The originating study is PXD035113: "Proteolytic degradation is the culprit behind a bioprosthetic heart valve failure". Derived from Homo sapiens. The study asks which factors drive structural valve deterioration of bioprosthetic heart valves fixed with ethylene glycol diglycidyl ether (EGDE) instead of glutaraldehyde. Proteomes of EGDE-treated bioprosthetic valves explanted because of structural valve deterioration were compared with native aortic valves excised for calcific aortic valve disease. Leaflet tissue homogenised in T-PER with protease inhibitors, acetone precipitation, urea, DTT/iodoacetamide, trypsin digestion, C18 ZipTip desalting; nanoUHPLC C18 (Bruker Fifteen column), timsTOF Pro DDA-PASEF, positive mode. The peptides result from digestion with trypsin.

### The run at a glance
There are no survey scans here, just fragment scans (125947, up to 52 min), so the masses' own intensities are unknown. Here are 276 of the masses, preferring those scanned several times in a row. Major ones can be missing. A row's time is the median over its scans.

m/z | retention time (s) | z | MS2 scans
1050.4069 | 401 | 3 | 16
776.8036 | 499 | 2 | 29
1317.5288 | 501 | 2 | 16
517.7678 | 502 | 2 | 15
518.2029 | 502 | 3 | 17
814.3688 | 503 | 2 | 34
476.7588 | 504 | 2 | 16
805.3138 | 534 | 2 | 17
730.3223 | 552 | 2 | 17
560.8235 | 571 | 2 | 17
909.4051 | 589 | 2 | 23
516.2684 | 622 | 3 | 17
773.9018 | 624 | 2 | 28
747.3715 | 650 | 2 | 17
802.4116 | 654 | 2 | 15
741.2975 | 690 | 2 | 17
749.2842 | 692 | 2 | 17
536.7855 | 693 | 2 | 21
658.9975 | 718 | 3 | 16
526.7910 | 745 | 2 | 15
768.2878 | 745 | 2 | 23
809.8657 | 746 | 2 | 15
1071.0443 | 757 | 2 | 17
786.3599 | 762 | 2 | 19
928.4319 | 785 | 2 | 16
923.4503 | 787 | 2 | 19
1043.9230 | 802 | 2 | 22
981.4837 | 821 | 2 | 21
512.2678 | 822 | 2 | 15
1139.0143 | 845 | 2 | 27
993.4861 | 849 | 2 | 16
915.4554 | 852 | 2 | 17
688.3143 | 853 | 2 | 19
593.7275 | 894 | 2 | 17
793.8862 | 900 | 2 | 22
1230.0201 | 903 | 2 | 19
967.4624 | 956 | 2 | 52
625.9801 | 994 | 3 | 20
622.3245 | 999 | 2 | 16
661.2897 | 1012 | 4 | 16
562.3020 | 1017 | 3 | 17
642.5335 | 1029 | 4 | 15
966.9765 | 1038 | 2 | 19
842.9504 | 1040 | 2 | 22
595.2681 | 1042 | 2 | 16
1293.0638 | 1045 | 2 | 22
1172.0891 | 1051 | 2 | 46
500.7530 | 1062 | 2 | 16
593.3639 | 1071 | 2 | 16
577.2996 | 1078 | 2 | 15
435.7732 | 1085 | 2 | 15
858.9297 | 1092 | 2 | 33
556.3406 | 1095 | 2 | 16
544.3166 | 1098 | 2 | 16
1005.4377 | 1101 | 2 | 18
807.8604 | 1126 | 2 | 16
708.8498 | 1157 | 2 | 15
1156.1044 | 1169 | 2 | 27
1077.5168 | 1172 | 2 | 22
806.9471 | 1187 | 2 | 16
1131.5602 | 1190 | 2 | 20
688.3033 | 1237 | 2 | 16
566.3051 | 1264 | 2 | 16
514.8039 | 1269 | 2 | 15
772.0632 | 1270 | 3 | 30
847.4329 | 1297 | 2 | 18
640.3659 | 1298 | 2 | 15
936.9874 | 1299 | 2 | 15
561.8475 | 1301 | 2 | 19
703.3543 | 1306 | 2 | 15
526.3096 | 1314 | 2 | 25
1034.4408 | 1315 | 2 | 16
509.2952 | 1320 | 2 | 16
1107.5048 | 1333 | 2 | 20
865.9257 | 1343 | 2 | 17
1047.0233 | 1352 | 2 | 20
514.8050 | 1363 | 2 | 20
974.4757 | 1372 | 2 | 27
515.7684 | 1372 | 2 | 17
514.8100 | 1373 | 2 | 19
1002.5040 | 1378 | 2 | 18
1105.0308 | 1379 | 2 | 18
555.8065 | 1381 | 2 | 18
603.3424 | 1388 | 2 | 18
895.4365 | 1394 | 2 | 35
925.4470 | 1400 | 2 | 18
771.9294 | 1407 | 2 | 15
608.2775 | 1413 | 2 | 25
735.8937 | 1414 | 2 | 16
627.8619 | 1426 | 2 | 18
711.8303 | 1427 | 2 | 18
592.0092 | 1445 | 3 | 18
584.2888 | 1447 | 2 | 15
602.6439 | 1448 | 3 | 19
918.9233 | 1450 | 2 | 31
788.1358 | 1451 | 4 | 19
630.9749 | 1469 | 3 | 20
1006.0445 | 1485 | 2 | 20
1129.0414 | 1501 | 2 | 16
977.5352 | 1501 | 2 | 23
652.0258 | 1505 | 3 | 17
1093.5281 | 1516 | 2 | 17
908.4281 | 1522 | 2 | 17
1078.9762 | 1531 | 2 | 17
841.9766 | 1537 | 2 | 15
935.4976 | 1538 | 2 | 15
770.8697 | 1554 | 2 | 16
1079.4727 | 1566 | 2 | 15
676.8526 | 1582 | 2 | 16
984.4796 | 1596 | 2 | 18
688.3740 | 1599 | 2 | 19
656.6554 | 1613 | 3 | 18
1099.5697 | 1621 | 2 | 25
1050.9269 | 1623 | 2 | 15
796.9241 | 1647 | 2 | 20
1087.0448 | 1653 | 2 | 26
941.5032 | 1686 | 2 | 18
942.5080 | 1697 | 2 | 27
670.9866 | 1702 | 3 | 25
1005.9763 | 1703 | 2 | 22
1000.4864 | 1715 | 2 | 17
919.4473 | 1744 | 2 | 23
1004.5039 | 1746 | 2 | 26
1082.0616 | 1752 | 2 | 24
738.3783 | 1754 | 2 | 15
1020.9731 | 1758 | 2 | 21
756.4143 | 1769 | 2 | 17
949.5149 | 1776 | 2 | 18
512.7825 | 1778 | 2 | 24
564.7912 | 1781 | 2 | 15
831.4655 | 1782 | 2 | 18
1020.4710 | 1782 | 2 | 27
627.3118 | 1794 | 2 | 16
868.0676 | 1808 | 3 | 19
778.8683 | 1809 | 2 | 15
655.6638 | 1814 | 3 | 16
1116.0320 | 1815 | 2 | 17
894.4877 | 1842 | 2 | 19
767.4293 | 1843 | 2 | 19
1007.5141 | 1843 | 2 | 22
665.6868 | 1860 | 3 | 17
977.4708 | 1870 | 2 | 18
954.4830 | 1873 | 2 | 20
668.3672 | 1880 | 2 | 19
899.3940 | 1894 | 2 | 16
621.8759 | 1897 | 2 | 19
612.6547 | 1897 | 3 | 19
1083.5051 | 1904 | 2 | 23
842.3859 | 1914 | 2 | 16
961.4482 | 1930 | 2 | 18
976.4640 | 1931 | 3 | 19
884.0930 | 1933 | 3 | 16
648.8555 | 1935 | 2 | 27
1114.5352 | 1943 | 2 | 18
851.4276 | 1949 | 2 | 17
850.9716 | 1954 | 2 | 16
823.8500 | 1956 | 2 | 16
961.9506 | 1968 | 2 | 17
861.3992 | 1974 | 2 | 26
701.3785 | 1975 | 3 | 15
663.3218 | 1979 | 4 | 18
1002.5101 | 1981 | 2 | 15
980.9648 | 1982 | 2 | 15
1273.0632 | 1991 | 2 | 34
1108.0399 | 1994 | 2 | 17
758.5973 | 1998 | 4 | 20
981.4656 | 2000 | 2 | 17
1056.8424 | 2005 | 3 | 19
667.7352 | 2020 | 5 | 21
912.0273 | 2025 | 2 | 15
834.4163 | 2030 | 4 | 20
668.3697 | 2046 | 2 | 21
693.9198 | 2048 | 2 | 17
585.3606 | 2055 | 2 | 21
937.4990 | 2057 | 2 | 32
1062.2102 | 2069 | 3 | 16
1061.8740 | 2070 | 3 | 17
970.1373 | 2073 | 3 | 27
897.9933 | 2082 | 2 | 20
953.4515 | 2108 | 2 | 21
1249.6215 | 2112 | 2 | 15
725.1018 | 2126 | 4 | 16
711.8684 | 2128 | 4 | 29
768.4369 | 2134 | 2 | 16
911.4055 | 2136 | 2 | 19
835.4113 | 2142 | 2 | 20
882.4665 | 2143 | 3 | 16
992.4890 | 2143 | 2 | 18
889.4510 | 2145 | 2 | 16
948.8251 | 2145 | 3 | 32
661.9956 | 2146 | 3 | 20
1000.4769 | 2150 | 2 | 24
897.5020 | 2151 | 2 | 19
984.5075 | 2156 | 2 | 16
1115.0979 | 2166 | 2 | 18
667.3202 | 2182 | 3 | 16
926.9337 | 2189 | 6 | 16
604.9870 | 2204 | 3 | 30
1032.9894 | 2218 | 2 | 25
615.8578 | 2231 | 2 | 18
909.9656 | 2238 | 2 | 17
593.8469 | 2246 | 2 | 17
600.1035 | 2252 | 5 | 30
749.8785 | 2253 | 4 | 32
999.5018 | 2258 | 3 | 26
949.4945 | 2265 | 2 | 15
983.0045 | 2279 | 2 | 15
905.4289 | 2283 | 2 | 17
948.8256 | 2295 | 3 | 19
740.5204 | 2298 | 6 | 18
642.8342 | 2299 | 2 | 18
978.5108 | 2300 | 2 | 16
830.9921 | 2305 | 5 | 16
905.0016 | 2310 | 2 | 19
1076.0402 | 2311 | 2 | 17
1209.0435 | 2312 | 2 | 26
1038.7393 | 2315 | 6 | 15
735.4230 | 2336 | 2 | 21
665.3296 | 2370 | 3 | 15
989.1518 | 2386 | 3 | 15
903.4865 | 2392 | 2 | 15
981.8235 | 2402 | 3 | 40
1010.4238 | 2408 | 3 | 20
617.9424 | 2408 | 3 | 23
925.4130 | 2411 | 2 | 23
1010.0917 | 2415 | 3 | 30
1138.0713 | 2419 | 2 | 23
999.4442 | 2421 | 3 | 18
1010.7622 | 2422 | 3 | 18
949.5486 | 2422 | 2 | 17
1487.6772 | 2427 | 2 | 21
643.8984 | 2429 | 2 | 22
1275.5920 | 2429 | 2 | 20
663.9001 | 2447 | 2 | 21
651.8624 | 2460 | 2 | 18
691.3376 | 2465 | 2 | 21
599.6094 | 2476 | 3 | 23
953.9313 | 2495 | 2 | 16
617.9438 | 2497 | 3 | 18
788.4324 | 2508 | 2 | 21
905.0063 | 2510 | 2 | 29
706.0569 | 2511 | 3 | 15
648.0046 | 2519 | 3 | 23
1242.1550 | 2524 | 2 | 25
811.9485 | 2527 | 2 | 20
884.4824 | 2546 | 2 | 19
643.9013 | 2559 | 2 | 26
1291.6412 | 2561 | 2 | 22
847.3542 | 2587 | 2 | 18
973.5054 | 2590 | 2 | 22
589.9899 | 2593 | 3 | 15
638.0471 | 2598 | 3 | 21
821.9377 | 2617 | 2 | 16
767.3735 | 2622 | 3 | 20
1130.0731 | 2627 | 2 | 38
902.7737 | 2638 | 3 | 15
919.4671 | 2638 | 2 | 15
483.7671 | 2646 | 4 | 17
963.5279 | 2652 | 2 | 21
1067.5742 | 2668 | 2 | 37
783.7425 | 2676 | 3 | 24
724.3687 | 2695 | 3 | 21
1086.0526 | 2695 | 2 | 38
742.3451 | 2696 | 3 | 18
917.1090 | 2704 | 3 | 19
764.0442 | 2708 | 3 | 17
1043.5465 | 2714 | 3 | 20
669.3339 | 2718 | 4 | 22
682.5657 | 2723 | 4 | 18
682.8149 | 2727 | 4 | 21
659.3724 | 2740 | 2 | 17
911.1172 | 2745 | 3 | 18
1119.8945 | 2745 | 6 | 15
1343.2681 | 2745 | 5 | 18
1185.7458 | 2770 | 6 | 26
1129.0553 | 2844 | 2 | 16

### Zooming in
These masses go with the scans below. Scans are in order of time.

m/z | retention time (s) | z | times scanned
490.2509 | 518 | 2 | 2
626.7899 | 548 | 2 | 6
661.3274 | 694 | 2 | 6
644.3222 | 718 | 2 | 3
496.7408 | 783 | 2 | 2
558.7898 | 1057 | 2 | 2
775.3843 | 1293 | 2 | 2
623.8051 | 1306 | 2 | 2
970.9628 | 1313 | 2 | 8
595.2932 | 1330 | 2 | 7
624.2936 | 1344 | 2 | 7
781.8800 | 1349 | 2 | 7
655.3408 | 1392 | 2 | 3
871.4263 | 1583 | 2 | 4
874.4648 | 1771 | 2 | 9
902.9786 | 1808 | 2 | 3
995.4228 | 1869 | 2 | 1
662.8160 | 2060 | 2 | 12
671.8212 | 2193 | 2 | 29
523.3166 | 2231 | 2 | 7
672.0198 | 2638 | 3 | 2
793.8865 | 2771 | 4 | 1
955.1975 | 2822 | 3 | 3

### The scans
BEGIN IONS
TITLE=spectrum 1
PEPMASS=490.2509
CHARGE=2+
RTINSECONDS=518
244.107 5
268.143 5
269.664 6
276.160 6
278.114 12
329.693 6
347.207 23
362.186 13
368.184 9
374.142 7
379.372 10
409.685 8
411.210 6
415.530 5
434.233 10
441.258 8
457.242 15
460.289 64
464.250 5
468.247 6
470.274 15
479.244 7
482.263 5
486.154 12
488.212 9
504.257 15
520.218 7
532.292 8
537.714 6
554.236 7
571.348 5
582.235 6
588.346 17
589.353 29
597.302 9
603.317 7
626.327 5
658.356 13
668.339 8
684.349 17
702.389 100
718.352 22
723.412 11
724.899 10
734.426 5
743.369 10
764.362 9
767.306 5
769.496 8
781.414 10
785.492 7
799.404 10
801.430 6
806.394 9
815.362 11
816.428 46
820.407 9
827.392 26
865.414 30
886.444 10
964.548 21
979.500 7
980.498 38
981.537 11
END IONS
Peptide call: YNNQLATR, probability 90%
Peak annotations:
278.114 → b2
347.207 → y3
374.142 → b3-H2O
460.289 → y4
520.218 → b4
588.346 → y5
702.389 → y6
799.404 → y7-NH3
816.428 → y7
979.500 → p

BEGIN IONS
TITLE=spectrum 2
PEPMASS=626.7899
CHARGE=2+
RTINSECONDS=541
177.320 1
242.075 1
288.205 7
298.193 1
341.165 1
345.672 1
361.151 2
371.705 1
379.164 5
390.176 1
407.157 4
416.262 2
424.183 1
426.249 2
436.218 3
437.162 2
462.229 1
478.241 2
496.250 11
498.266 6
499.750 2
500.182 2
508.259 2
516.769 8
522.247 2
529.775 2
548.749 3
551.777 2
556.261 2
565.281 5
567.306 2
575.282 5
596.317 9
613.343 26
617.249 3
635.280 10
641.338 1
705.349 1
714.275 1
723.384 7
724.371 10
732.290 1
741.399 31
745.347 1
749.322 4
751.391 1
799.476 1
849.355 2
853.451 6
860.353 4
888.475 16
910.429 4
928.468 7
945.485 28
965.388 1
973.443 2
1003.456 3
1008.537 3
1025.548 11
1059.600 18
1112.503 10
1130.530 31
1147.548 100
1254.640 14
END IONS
Peptide call: unknown

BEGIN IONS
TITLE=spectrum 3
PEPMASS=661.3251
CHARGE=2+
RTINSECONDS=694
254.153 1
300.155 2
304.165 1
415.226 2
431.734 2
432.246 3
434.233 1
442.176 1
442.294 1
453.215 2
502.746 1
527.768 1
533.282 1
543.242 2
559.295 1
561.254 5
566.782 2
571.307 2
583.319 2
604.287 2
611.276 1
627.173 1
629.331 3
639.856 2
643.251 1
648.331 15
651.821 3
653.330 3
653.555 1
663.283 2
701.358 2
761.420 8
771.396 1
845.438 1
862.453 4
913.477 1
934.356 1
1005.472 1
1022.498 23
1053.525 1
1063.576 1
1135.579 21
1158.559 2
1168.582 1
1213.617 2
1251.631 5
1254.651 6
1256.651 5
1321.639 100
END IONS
Peptide call: ADIC(+57.02)TLSEKER, probability 99%
Peak annotations:
300.155 → b3
304.165 → y2
415.226 → y3-NH3
431.734 → y7^2
442.176 → b4-H2O
502.746 → y8-H2O^2
559.295 → y9-H2O^2
648.331 → y5
761.420 → y6
845.438 → y7-NH3
862.453 → y7
1005.472 → y8-NH3
1022.498 → y8
1135.579 → y9
1321.639 → p

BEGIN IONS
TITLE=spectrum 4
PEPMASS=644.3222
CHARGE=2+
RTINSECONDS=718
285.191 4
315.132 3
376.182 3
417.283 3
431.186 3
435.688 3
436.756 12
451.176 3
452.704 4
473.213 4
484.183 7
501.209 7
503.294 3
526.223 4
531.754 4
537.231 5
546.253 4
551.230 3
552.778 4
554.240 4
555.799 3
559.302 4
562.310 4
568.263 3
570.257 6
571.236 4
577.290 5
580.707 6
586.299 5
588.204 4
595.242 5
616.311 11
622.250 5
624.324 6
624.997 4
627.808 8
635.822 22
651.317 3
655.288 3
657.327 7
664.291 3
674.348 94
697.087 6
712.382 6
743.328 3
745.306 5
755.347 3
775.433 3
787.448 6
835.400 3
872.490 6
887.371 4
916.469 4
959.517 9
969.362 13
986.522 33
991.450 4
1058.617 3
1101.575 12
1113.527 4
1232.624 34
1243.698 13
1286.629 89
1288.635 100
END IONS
Peptide call: WDAQIPHQHR, probability 99%
Peak annotations:
315.132 → DAQ internal
473.213 → a4
484.183 → b4-NH3
501.209 → b4
577.290 → y4
657.327 → y5-NH3
674.348 → y5
986.522 → y8
1101.575 → y9
1113.527 → b9

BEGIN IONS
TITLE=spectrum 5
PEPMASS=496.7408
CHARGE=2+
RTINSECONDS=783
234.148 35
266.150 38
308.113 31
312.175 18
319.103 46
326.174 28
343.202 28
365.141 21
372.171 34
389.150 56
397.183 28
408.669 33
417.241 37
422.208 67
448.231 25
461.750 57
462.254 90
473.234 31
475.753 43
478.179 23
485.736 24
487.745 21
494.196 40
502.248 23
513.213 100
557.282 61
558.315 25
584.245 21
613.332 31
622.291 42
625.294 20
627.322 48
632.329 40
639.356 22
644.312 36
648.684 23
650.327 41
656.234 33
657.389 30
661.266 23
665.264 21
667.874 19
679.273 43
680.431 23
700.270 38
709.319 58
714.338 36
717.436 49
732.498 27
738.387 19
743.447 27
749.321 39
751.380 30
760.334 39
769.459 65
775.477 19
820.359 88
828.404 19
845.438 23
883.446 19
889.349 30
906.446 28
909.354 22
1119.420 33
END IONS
Peptide call: SLT(-18.01)SC(+57.02)LDSK, probability 55%; else S(-18.01)LTSC(+57.02)LDSK, probability 35%
Peak annotations, assuming the first:
234.148 → y2
266.150 → b3-H2O
462.254 → y4
487.745 → p-H2O^2
513.213 → b5-H2O
622.291 → y5
644.312 → b6
709.319 → y6

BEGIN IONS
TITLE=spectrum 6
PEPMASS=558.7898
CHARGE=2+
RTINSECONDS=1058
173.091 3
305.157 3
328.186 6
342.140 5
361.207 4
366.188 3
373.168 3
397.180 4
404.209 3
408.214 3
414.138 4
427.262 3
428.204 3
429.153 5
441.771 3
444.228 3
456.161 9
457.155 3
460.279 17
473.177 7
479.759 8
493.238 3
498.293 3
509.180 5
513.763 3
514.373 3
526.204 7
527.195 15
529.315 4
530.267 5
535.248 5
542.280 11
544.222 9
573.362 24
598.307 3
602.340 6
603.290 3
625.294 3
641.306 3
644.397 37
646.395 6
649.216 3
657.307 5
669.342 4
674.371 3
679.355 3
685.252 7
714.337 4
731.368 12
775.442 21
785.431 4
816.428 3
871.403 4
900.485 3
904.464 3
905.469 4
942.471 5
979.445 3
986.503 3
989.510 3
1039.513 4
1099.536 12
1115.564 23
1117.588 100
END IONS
Peptide call: SAS(-18.01)NMAIVDVK, probability 65%; else S(-18.01)ASNMAIVDVK, probability 20%
Peak annotations, assuming the first:
328.186 → IVD internal
342.140 → b4
361.207 → y3
456.161 → b5-NH3
460.279 → y4
473.177 → b5
479.759 → y9^2
526.204 → b6-H2O
527.195 → b6-NH3
544.222 → b6
573.362 → y5
644.397 → y6
657.307 → b7
775.442 → y7
871.403 → b9

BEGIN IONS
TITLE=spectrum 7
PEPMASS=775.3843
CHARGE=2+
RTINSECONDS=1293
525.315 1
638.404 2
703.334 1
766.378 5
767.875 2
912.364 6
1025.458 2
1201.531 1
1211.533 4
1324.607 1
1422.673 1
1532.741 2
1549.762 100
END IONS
Peptide call: KPIWLSQMSC(+57.02)SGR, probability 90%
Peak annotations:
525.315 → b4
638.404 → b5
766.378 → p-H2O^2
912.364 → y8
1025.458 → y9
1211.533 → y10
1324.607 → y11
1549.762 → p

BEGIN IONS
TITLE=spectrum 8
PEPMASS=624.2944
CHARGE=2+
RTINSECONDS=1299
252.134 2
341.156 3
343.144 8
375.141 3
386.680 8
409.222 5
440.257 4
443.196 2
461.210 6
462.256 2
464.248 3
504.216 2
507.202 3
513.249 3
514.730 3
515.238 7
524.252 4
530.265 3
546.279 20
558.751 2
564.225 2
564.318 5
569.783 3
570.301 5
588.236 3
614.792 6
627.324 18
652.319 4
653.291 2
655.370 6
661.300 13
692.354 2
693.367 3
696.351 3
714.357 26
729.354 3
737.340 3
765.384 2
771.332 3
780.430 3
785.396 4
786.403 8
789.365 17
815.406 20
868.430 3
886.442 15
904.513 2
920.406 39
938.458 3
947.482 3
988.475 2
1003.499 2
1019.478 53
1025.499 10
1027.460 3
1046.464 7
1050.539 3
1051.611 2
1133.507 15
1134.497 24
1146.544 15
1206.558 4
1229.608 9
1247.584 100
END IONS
Peptide call: LDVMQDHFSR, probability 99%
Peak annotations:
386.680 → y6-NH3^2
409.222 → y3
546.279 → y4
558.751 → y9-H2O^2
661.300 → y5
789.365 → y6
920.406 → y7
1019.478 → y8
1134.497 → y9
1247.584 → p

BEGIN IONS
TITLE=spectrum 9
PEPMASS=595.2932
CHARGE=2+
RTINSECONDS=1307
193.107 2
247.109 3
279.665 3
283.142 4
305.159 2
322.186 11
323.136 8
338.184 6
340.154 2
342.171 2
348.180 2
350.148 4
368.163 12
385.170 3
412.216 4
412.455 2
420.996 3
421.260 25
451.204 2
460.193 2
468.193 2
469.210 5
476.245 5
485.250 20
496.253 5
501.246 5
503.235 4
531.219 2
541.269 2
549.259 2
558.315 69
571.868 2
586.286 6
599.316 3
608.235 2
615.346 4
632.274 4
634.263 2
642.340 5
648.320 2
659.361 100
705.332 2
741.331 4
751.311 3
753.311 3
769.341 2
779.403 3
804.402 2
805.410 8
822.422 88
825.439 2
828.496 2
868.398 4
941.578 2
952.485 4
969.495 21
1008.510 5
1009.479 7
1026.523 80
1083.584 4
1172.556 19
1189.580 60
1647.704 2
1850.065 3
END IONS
Peptide call: YGFYTHVFR, probability 99%
Peak annotations:
279.665 → y4^2
305.159 → y2-NH3
322.186 → y2
338.184 → THV internal
350.148 → b3-H2O
368.163 → b3
385.170 → b6^2
421.260 → y3
469.210 → GFYT internal
476.245 → y7-H2O^2
485.250 → y7^2
501.246 → YTHV internal
531.219 → b4
558.315 → y4
586.286 → p-H2O^2
632.274 → b5
642.340 → y5-NH3
659.361 → y5
741.331 → a6
751.311 → b6-H2O
769.341 → b6
804.402 → y6-H2O
805.410 → y6-NH3
822.422 → y6
868.398 → b7
952.485 → y7-NH3
969.495 → y7
1008.510 → y8-H2O
1009.479 → y8-NH3
1026.523 → y8
1189.580 → p

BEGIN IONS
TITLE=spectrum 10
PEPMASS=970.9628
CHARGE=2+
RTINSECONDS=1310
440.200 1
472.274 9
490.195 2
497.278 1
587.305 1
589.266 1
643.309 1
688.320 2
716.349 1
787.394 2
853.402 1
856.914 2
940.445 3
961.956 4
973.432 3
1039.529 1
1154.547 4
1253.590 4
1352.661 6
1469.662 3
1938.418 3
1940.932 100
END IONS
Peptide call: EVTC(+57.02)VVVDVSHEDPEVK, probability 99%
Peak annotations:
472.274 → y4
490.195 → b4
587.305 → y5
589.266 → b5
688.320 → b6
716.349 → y6
787.394 → b7
853.402 → y7
856.914 → y15^2
940.445 → y8
961.956 → p-H2O^2
1154.547 → y10
1253.590 → y11
1352.661 → y12
1469.662 → b13
1940.932 → p

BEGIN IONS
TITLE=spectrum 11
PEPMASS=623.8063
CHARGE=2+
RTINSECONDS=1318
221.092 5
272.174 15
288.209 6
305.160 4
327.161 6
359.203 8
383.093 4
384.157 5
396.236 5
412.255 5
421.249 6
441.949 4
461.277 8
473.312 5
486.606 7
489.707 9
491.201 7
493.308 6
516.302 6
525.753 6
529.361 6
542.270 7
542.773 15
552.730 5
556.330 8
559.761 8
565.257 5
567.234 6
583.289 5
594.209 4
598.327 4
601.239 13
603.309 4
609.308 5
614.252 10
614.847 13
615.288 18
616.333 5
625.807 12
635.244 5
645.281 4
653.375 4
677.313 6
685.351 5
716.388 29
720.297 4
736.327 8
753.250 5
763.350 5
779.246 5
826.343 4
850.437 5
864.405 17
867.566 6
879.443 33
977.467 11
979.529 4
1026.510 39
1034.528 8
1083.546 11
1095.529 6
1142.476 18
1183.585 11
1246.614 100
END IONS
Against scan 9, the neutral mass is about 57.03 Da heavier. The peaks in common include that scan's y3. Shifted by that mass: that scan's y5 to 716.388, y6 to 879.443, y7 to 1026.510, y8 to 1083.546.
Peptide call: YGFYTH(+57.02)VFR, probability 65%
Peak annotations:
221.092 → b2
305.160 → y2-NH3
421.249 → y3
542.270 → y8^2
614.252 → b5-H2O
615.288 → p-NH3^2
716.388 → y5
826.343 → b6
879.443 → y6
1026.510 → y7
1083.546 → y8

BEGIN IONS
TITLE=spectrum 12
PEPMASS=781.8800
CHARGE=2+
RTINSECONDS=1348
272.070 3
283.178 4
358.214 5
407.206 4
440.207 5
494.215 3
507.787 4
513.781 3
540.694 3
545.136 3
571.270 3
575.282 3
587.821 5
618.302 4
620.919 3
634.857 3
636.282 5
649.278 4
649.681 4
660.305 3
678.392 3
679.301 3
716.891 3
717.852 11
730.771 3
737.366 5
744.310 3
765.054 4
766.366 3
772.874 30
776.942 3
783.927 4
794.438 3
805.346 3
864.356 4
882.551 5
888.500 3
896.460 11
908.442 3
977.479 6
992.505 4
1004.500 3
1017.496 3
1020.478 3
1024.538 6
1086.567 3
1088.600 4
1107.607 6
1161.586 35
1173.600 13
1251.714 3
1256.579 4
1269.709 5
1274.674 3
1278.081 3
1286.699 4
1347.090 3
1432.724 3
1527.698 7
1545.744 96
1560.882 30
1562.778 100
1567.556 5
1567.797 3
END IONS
Peptide call: QC(+57.02)IHQLC(+57.02)FTSLR, probability 90%
Peak annotations:
272.070 → b2-NH3
358.214 → y3-NH3
649.278 → b5-H2O
717.852 → y11^2
766.366 → y6-NH3
772.874 → p-H2O^2
896.460 → y7
1024.538 → y8
1161.586 → y9
1274.674 → y10

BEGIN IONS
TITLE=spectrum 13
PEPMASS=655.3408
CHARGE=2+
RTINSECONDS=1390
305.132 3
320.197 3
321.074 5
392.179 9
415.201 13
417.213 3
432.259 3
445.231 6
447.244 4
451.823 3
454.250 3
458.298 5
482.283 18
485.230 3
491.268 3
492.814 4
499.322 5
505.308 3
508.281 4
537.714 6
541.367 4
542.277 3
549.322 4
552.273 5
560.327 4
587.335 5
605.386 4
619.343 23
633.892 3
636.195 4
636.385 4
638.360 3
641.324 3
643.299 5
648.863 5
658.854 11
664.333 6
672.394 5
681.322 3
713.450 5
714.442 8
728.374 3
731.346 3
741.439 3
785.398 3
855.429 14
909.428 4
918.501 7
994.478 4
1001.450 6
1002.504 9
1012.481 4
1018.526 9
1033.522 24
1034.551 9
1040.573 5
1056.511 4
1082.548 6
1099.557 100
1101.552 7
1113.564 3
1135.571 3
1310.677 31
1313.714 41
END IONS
Peptide call: YLDWIHGHIR, probability 98%
Peak annotations:
392.179 → b3
482.283 → y4
619.343 → y5
918.501 → y7
1033.522 → y8
1135.571 → b9

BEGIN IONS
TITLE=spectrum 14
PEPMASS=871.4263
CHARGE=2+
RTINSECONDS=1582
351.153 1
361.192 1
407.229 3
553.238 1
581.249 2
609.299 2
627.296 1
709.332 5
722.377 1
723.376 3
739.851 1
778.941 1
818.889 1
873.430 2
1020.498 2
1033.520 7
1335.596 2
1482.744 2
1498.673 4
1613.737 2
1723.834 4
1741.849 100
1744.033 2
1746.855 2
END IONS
Peptide call: KMTSNFPVDLSDYPK, probability 99%
Peak annotations:
361.192 → b3
407.229 → y3
609.299 → y5
709.332 → b6
722.377 → y6
1020.498 → b9
1033.520 → y9
1498.673 → b13
1613.737 → y14
1741.849 → p

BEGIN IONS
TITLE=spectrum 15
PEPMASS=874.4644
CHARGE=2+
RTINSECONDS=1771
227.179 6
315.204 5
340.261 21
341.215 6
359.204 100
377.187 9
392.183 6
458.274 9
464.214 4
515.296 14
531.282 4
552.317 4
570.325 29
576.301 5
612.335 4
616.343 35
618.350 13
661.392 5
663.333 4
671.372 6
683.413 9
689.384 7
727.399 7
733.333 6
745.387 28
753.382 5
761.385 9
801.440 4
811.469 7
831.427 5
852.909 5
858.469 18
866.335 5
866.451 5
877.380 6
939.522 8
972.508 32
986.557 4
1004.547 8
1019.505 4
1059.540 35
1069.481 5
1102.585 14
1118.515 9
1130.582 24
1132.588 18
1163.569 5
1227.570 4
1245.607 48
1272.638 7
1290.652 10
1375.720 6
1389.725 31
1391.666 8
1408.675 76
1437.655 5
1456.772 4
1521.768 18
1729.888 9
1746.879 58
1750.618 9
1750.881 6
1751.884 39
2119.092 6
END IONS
Peptide call: LLIYDASNLETGVPSR, probability 99%
Peak annotations:
227.179 → b2
340.261 → b3
359.204 → y3
392.183 → IYD internal
458.274 → y4
515.296 → y5
616.343 → y6
618.350 → b5
661.392 → a6
671.372 → b6-H2O
689.384 → b6
745.387 → y7
761.385 → y14^2
858.469 → y8
972.508 → y9
1059.540 → y10
1130.582 → y11
1132.588 → b10
1245.607 → y12
1272.638 → b12-H2O
1290.652 → b12
1389.725 → b13
1391.666 → y13-NH3
1408.675 → y13
1521.768 → y14

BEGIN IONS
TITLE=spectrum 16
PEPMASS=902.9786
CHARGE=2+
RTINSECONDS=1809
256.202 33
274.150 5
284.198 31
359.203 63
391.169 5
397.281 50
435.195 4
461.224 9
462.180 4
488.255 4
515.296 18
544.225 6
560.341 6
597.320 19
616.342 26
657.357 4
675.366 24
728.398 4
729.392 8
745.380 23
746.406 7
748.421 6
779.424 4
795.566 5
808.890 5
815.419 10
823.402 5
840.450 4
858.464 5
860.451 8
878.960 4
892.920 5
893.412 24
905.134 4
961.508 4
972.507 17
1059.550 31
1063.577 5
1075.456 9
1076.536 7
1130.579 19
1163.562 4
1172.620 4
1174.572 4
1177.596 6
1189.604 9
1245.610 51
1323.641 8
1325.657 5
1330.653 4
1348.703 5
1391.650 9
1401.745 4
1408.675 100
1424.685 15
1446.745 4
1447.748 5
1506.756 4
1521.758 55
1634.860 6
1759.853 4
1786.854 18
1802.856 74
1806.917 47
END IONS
Relative to scan 15, this peptide measures about 57.03 Da heavier. Recurring here: that scan's y7, y8, y9, y10, y11, y12, y13 and y14. Shifted by that mass: that scan's b3 to 397.281, b5 to 675.366, b6 to 746.406, b10 to 1189.604, b13 to 1446.745.
Peptide call: (+57.02)-LLIYDASNLETGVPSR, probability 85%
Peak annotations:
256.202 → a2
284.198 → b2
359.203 → y3
397.281 → b3
515.296 → y5
560.341 → b4
616.342 → y6
657.357 → b5-H2O
675.366 → b5
728.398 → b6-H2O
745.380 → y7
746.406 → b6
815.419 → b7-H2O
840.450 → y8-H2O
858.464 → y8
972.507 → y9
1059.550 → y10
1130.579 → y11
1189.604 → b10
1245.610 → y12
1330.653 → b12-NH3
1391.650 → y13-NH3
1408.675 → y13
1446.745 → b13
1447.748 → b13+i
1521.758 → y14
1634.860 → y15

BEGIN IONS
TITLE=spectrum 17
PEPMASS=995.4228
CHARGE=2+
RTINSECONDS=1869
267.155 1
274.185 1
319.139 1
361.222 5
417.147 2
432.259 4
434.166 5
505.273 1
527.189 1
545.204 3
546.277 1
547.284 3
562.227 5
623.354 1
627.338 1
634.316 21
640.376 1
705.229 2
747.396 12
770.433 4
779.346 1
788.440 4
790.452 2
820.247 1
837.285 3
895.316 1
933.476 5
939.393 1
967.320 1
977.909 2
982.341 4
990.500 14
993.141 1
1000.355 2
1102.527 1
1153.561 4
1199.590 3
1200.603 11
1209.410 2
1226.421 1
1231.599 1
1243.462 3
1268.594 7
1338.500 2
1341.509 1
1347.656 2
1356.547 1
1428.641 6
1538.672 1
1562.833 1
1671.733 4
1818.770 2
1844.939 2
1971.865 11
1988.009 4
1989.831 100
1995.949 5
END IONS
Peptide call: NGFDQC(+57.02)DYGWLSDASVR, probability 99%
Peak annotations:
274.185 → y2
319.139 → b3
361.222 → y3
417.147 → b4-NH3
432.259 → y4
434.166 → b4
545.204 → b5-NH3
547.284 → y5
562.227 → b5
634.316 → y6
705.229 → b6-NH3
747.396 → y7
820.247 → b7-NH3
837.285 → b7
933.476 → y8
982.341 → b8-H2O
990.500 → y9
1000.355 → b8
1153.561 → y10
1226.421 → b10-NH3
1243.462 → b10
1268.594 → y11
1338.500 → b11-H2O
1356.547 → b11
1428.641 → y12
1538.672 → y13-H2O
1671.733 → y14
1818.770 → y15
1989.831 → p

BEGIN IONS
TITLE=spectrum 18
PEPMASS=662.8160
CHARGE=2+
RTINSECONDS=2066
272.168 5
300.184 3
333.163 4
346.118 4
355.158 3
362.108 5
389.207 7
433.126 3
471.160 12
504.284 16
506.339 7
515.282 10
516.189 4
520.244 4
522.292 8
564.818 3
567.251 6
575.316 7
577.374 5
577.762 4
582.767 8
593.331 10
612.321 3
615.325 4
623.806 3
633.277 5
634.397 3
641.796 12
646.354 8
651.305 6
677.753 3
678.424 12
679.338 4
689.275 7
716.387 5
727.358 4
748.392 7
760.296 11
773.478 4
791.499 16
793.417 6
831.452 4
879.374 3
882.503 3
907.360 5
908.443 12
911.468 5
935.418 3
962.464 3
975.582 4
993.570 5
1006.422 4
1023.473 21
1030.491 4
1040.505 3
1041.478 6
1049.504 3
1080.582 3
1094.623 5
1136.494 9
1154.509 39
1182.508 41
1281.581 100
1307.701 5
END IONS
Peptide call: unidentified

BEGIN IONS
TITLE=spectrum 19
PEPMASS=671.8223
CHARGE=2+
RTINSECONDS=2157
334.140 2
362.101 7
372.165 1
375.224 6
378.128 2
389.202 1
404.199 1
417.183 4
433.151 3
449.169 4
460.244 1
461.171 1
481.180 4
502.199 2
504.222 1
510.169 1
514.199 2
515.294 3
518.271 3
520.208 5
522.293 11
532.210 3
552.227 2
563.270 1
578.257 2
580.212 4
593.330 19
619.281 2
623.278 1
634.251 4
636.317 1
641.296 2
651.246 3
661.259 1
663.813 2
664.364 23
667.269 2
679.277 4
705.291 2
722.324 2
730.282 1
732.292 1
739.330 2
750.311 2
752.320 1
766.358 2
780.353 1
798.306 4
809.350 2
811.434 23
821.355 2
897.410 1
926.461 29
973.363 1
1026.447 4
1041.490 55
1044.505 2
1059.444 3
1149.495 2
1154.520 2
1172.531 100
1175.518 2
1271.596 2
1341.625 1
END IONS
Peptide call: AVMDDFAAFVEK, probability 99%
Peak annotations:
334.140 → DFA internal
362.101 → MDD internal
375.224 → y3
378.128 → DDF internal
417.183 → b4
449.169 → DDFA internal
461.171 → VMDD internal
514.199 → b5-H2O
522.293 → y4
532.210 → b5
578.257 → y10-NH3^2
593.330 → y5
661.259 → b6-H2O
664.364 → y6
679.277 → b6
750.311 → b7
811.434 → y7
821.355 → b8
926.461 → y8
1041.490 → y9
1154.520 → y10-H2O
1172.531 → y10
1271.596 → y11

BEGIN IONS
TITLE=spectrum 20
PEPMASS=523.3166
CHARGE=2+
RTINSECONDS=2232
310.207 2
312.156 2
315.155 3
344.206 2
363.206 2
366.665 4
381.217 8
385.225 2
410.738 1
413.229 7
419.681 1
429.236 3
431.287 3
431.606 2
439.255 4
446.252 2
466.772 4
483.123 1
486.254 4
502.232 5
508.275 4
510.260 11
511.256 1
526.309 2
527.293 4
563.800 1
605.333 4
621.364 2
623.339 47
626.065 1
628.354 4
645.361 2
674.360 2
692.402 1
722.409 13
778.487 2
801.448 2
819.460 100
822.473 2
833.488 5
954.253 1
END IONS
Peptide call: LLPVLESFK, probability 99%
Peak annotations:
363.206 → y3-H2O
381.217 → y3
429.236 → VLES internal
439.255 → PVLE internal
466.772 → y8^2
510.260 → y4
605.333 → y5-H2O
623.339 → y5
722.409 → y6
801.448 → y7-H2O
819.460 → y7

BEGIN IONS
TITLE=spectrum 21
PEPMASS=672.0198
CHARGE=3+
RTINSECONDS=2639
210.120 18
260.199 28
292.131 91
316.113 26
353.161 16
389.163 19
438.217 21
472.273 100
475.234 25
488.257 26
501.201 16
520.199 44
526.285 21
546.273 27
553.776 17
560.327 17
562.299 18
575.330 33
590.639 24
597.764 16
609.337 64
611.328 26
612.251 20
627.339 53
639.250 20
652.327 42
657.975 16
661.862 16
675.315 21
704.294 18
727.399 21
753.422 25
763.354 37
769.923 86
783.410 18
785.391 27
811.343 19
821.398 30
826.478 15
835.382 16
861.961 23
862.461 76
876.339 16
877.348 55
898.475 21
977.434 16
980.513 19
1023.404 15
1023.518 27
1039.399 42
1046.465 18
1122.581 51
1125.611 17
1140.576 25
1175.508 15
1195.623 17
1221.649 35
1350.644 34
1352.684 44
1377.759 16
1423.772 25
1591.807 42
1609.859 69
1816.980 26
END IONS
Peptide call: YQIWTTVVDWIHPDLK, probability 99%
Peak annotations:
260.199 → y2
292.131 → b2
472.273 → y4
609.337 → y5
611.328 → y10^2
661.862 → y11^2
675.315 → b5-NH3
861.961 → y14^2
1023.518 → y8
1122.581 → y9
1221.649 → y10
1423.772 → y12
1591.807 → y13-H2O
1609.859 → y13

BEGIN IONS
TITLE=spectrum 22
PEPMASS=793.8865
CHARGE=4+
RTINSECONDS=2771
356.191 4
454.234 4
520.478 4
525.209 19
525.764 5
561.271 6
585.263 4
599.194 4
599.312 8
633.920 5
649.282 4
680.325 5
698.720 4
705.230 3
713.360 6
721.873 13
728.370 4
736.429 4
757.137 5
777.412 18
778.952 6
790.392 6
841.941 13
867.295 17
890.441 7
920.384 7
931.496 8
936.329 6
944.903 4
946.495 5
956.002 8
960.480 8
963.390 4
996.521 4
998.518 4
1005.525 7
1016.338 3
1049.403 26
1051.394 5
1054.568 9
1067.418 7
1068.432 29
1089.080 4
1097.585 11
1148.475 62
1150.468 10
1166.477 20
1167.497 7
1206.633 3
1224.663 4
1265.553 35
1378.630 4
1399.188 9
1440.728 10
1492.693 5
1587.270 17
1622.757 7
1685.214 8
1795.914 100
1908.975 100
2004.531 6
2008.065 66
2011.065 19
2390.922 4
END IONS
Peptide call: unknown

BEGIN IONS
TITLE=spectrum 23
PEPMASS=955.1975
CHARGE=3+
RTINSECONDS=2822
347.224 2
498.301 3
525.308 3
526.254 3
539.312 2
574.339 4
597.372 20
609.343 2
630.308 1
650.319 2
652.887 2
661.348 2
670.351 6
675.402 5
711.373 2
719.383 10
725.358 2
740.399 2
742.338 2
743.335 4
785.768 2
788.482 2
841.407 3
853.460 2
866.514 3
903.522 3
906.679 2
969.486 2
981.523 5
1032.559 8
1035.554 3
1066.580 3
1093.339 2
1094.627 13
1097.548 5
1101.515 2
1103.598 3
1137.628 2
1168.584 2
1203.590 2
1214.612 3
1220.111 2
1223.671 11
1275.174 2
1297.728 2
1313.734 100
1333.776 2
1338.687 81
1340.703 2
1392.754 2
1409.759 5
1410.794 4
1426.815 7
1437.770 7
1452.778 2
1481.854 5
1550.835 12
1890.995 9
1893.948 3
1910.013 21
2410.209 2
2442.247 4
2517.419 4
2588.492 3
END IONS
Peptide call: (+57.02)-LAQKVPTADLEDVLPLAEDITNILSK, probability 45%; else LAQK(+57.02)VPTADLEDVLPLAEDITNILSK, probability 25%
Peak annotations, assuming the first:
347.224 → y3
498.301 → b4
526.254 → PLAED internal
597.372 → b5
661.348 → b12-NH3^2
675.402 → y6
719.383 → b13^2
788.482 → y7
866.514 → b8
903.522 → y8
981.523 → b9
1032.559 → y9
1094.627 → b10
1103.598 → y10
1223.671 → b11
1313.734 → y12
1338.687 → b12
1409.759 → a13
1426.815 → y13
1437.770 → b13
1550.835 → b14

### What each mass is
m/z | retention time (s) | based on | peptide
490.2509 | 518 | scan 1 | YNNQLATR
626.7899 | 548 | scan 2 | unknown
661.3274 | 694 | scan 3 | ADIC(+57.02)TLSEKER
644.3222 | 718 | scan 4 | WDAQIPHQHR
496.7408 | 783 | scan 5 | SLT(-18.01)SC(+57.02)LDSK (site uncertain)
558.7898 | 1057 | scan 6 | SAS(-18.01)NMAIVDVK (site uncertain)
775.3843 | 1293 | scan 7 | KPIWLSQMSC(+57.02)SGR
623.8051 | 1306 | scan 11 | YGFYTH(+57.02)VFR (uncertain)
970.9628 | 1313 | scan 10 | EVTC(+57.02)VVVDVSHEDPEVK
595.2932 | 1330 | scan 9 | YGFYTHVFR
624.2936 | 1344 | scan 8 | LDVMQDHFSR
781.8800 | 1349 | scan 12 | QC(+57.02)IHQLC(+57.02)FTSLR
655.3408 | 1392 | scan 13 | YLDWIHGHIR
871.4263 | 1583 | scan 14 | KMTSNFPVDLSDYPK
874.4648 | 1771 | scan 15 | LLIYDASNLETGVPSR
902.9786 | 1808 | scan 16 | (+57.02)-LLIYDASNLETGVPSR
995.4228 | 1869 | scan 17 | NGFDQC(+57.02)DYGWLSDASVR
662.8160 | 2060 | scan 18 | unknown
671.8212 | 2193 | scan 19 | AVMDDFAAFVEK
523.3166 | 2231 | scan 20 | LLPVLESFK
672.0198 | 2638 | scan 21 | YQIWTTVVDWIHPDLK
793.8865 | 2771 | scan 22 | unknown
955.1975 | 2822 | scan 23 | (+57.02)-LAQKVPTADLEDVLPLAEDITNILSK (only a guess)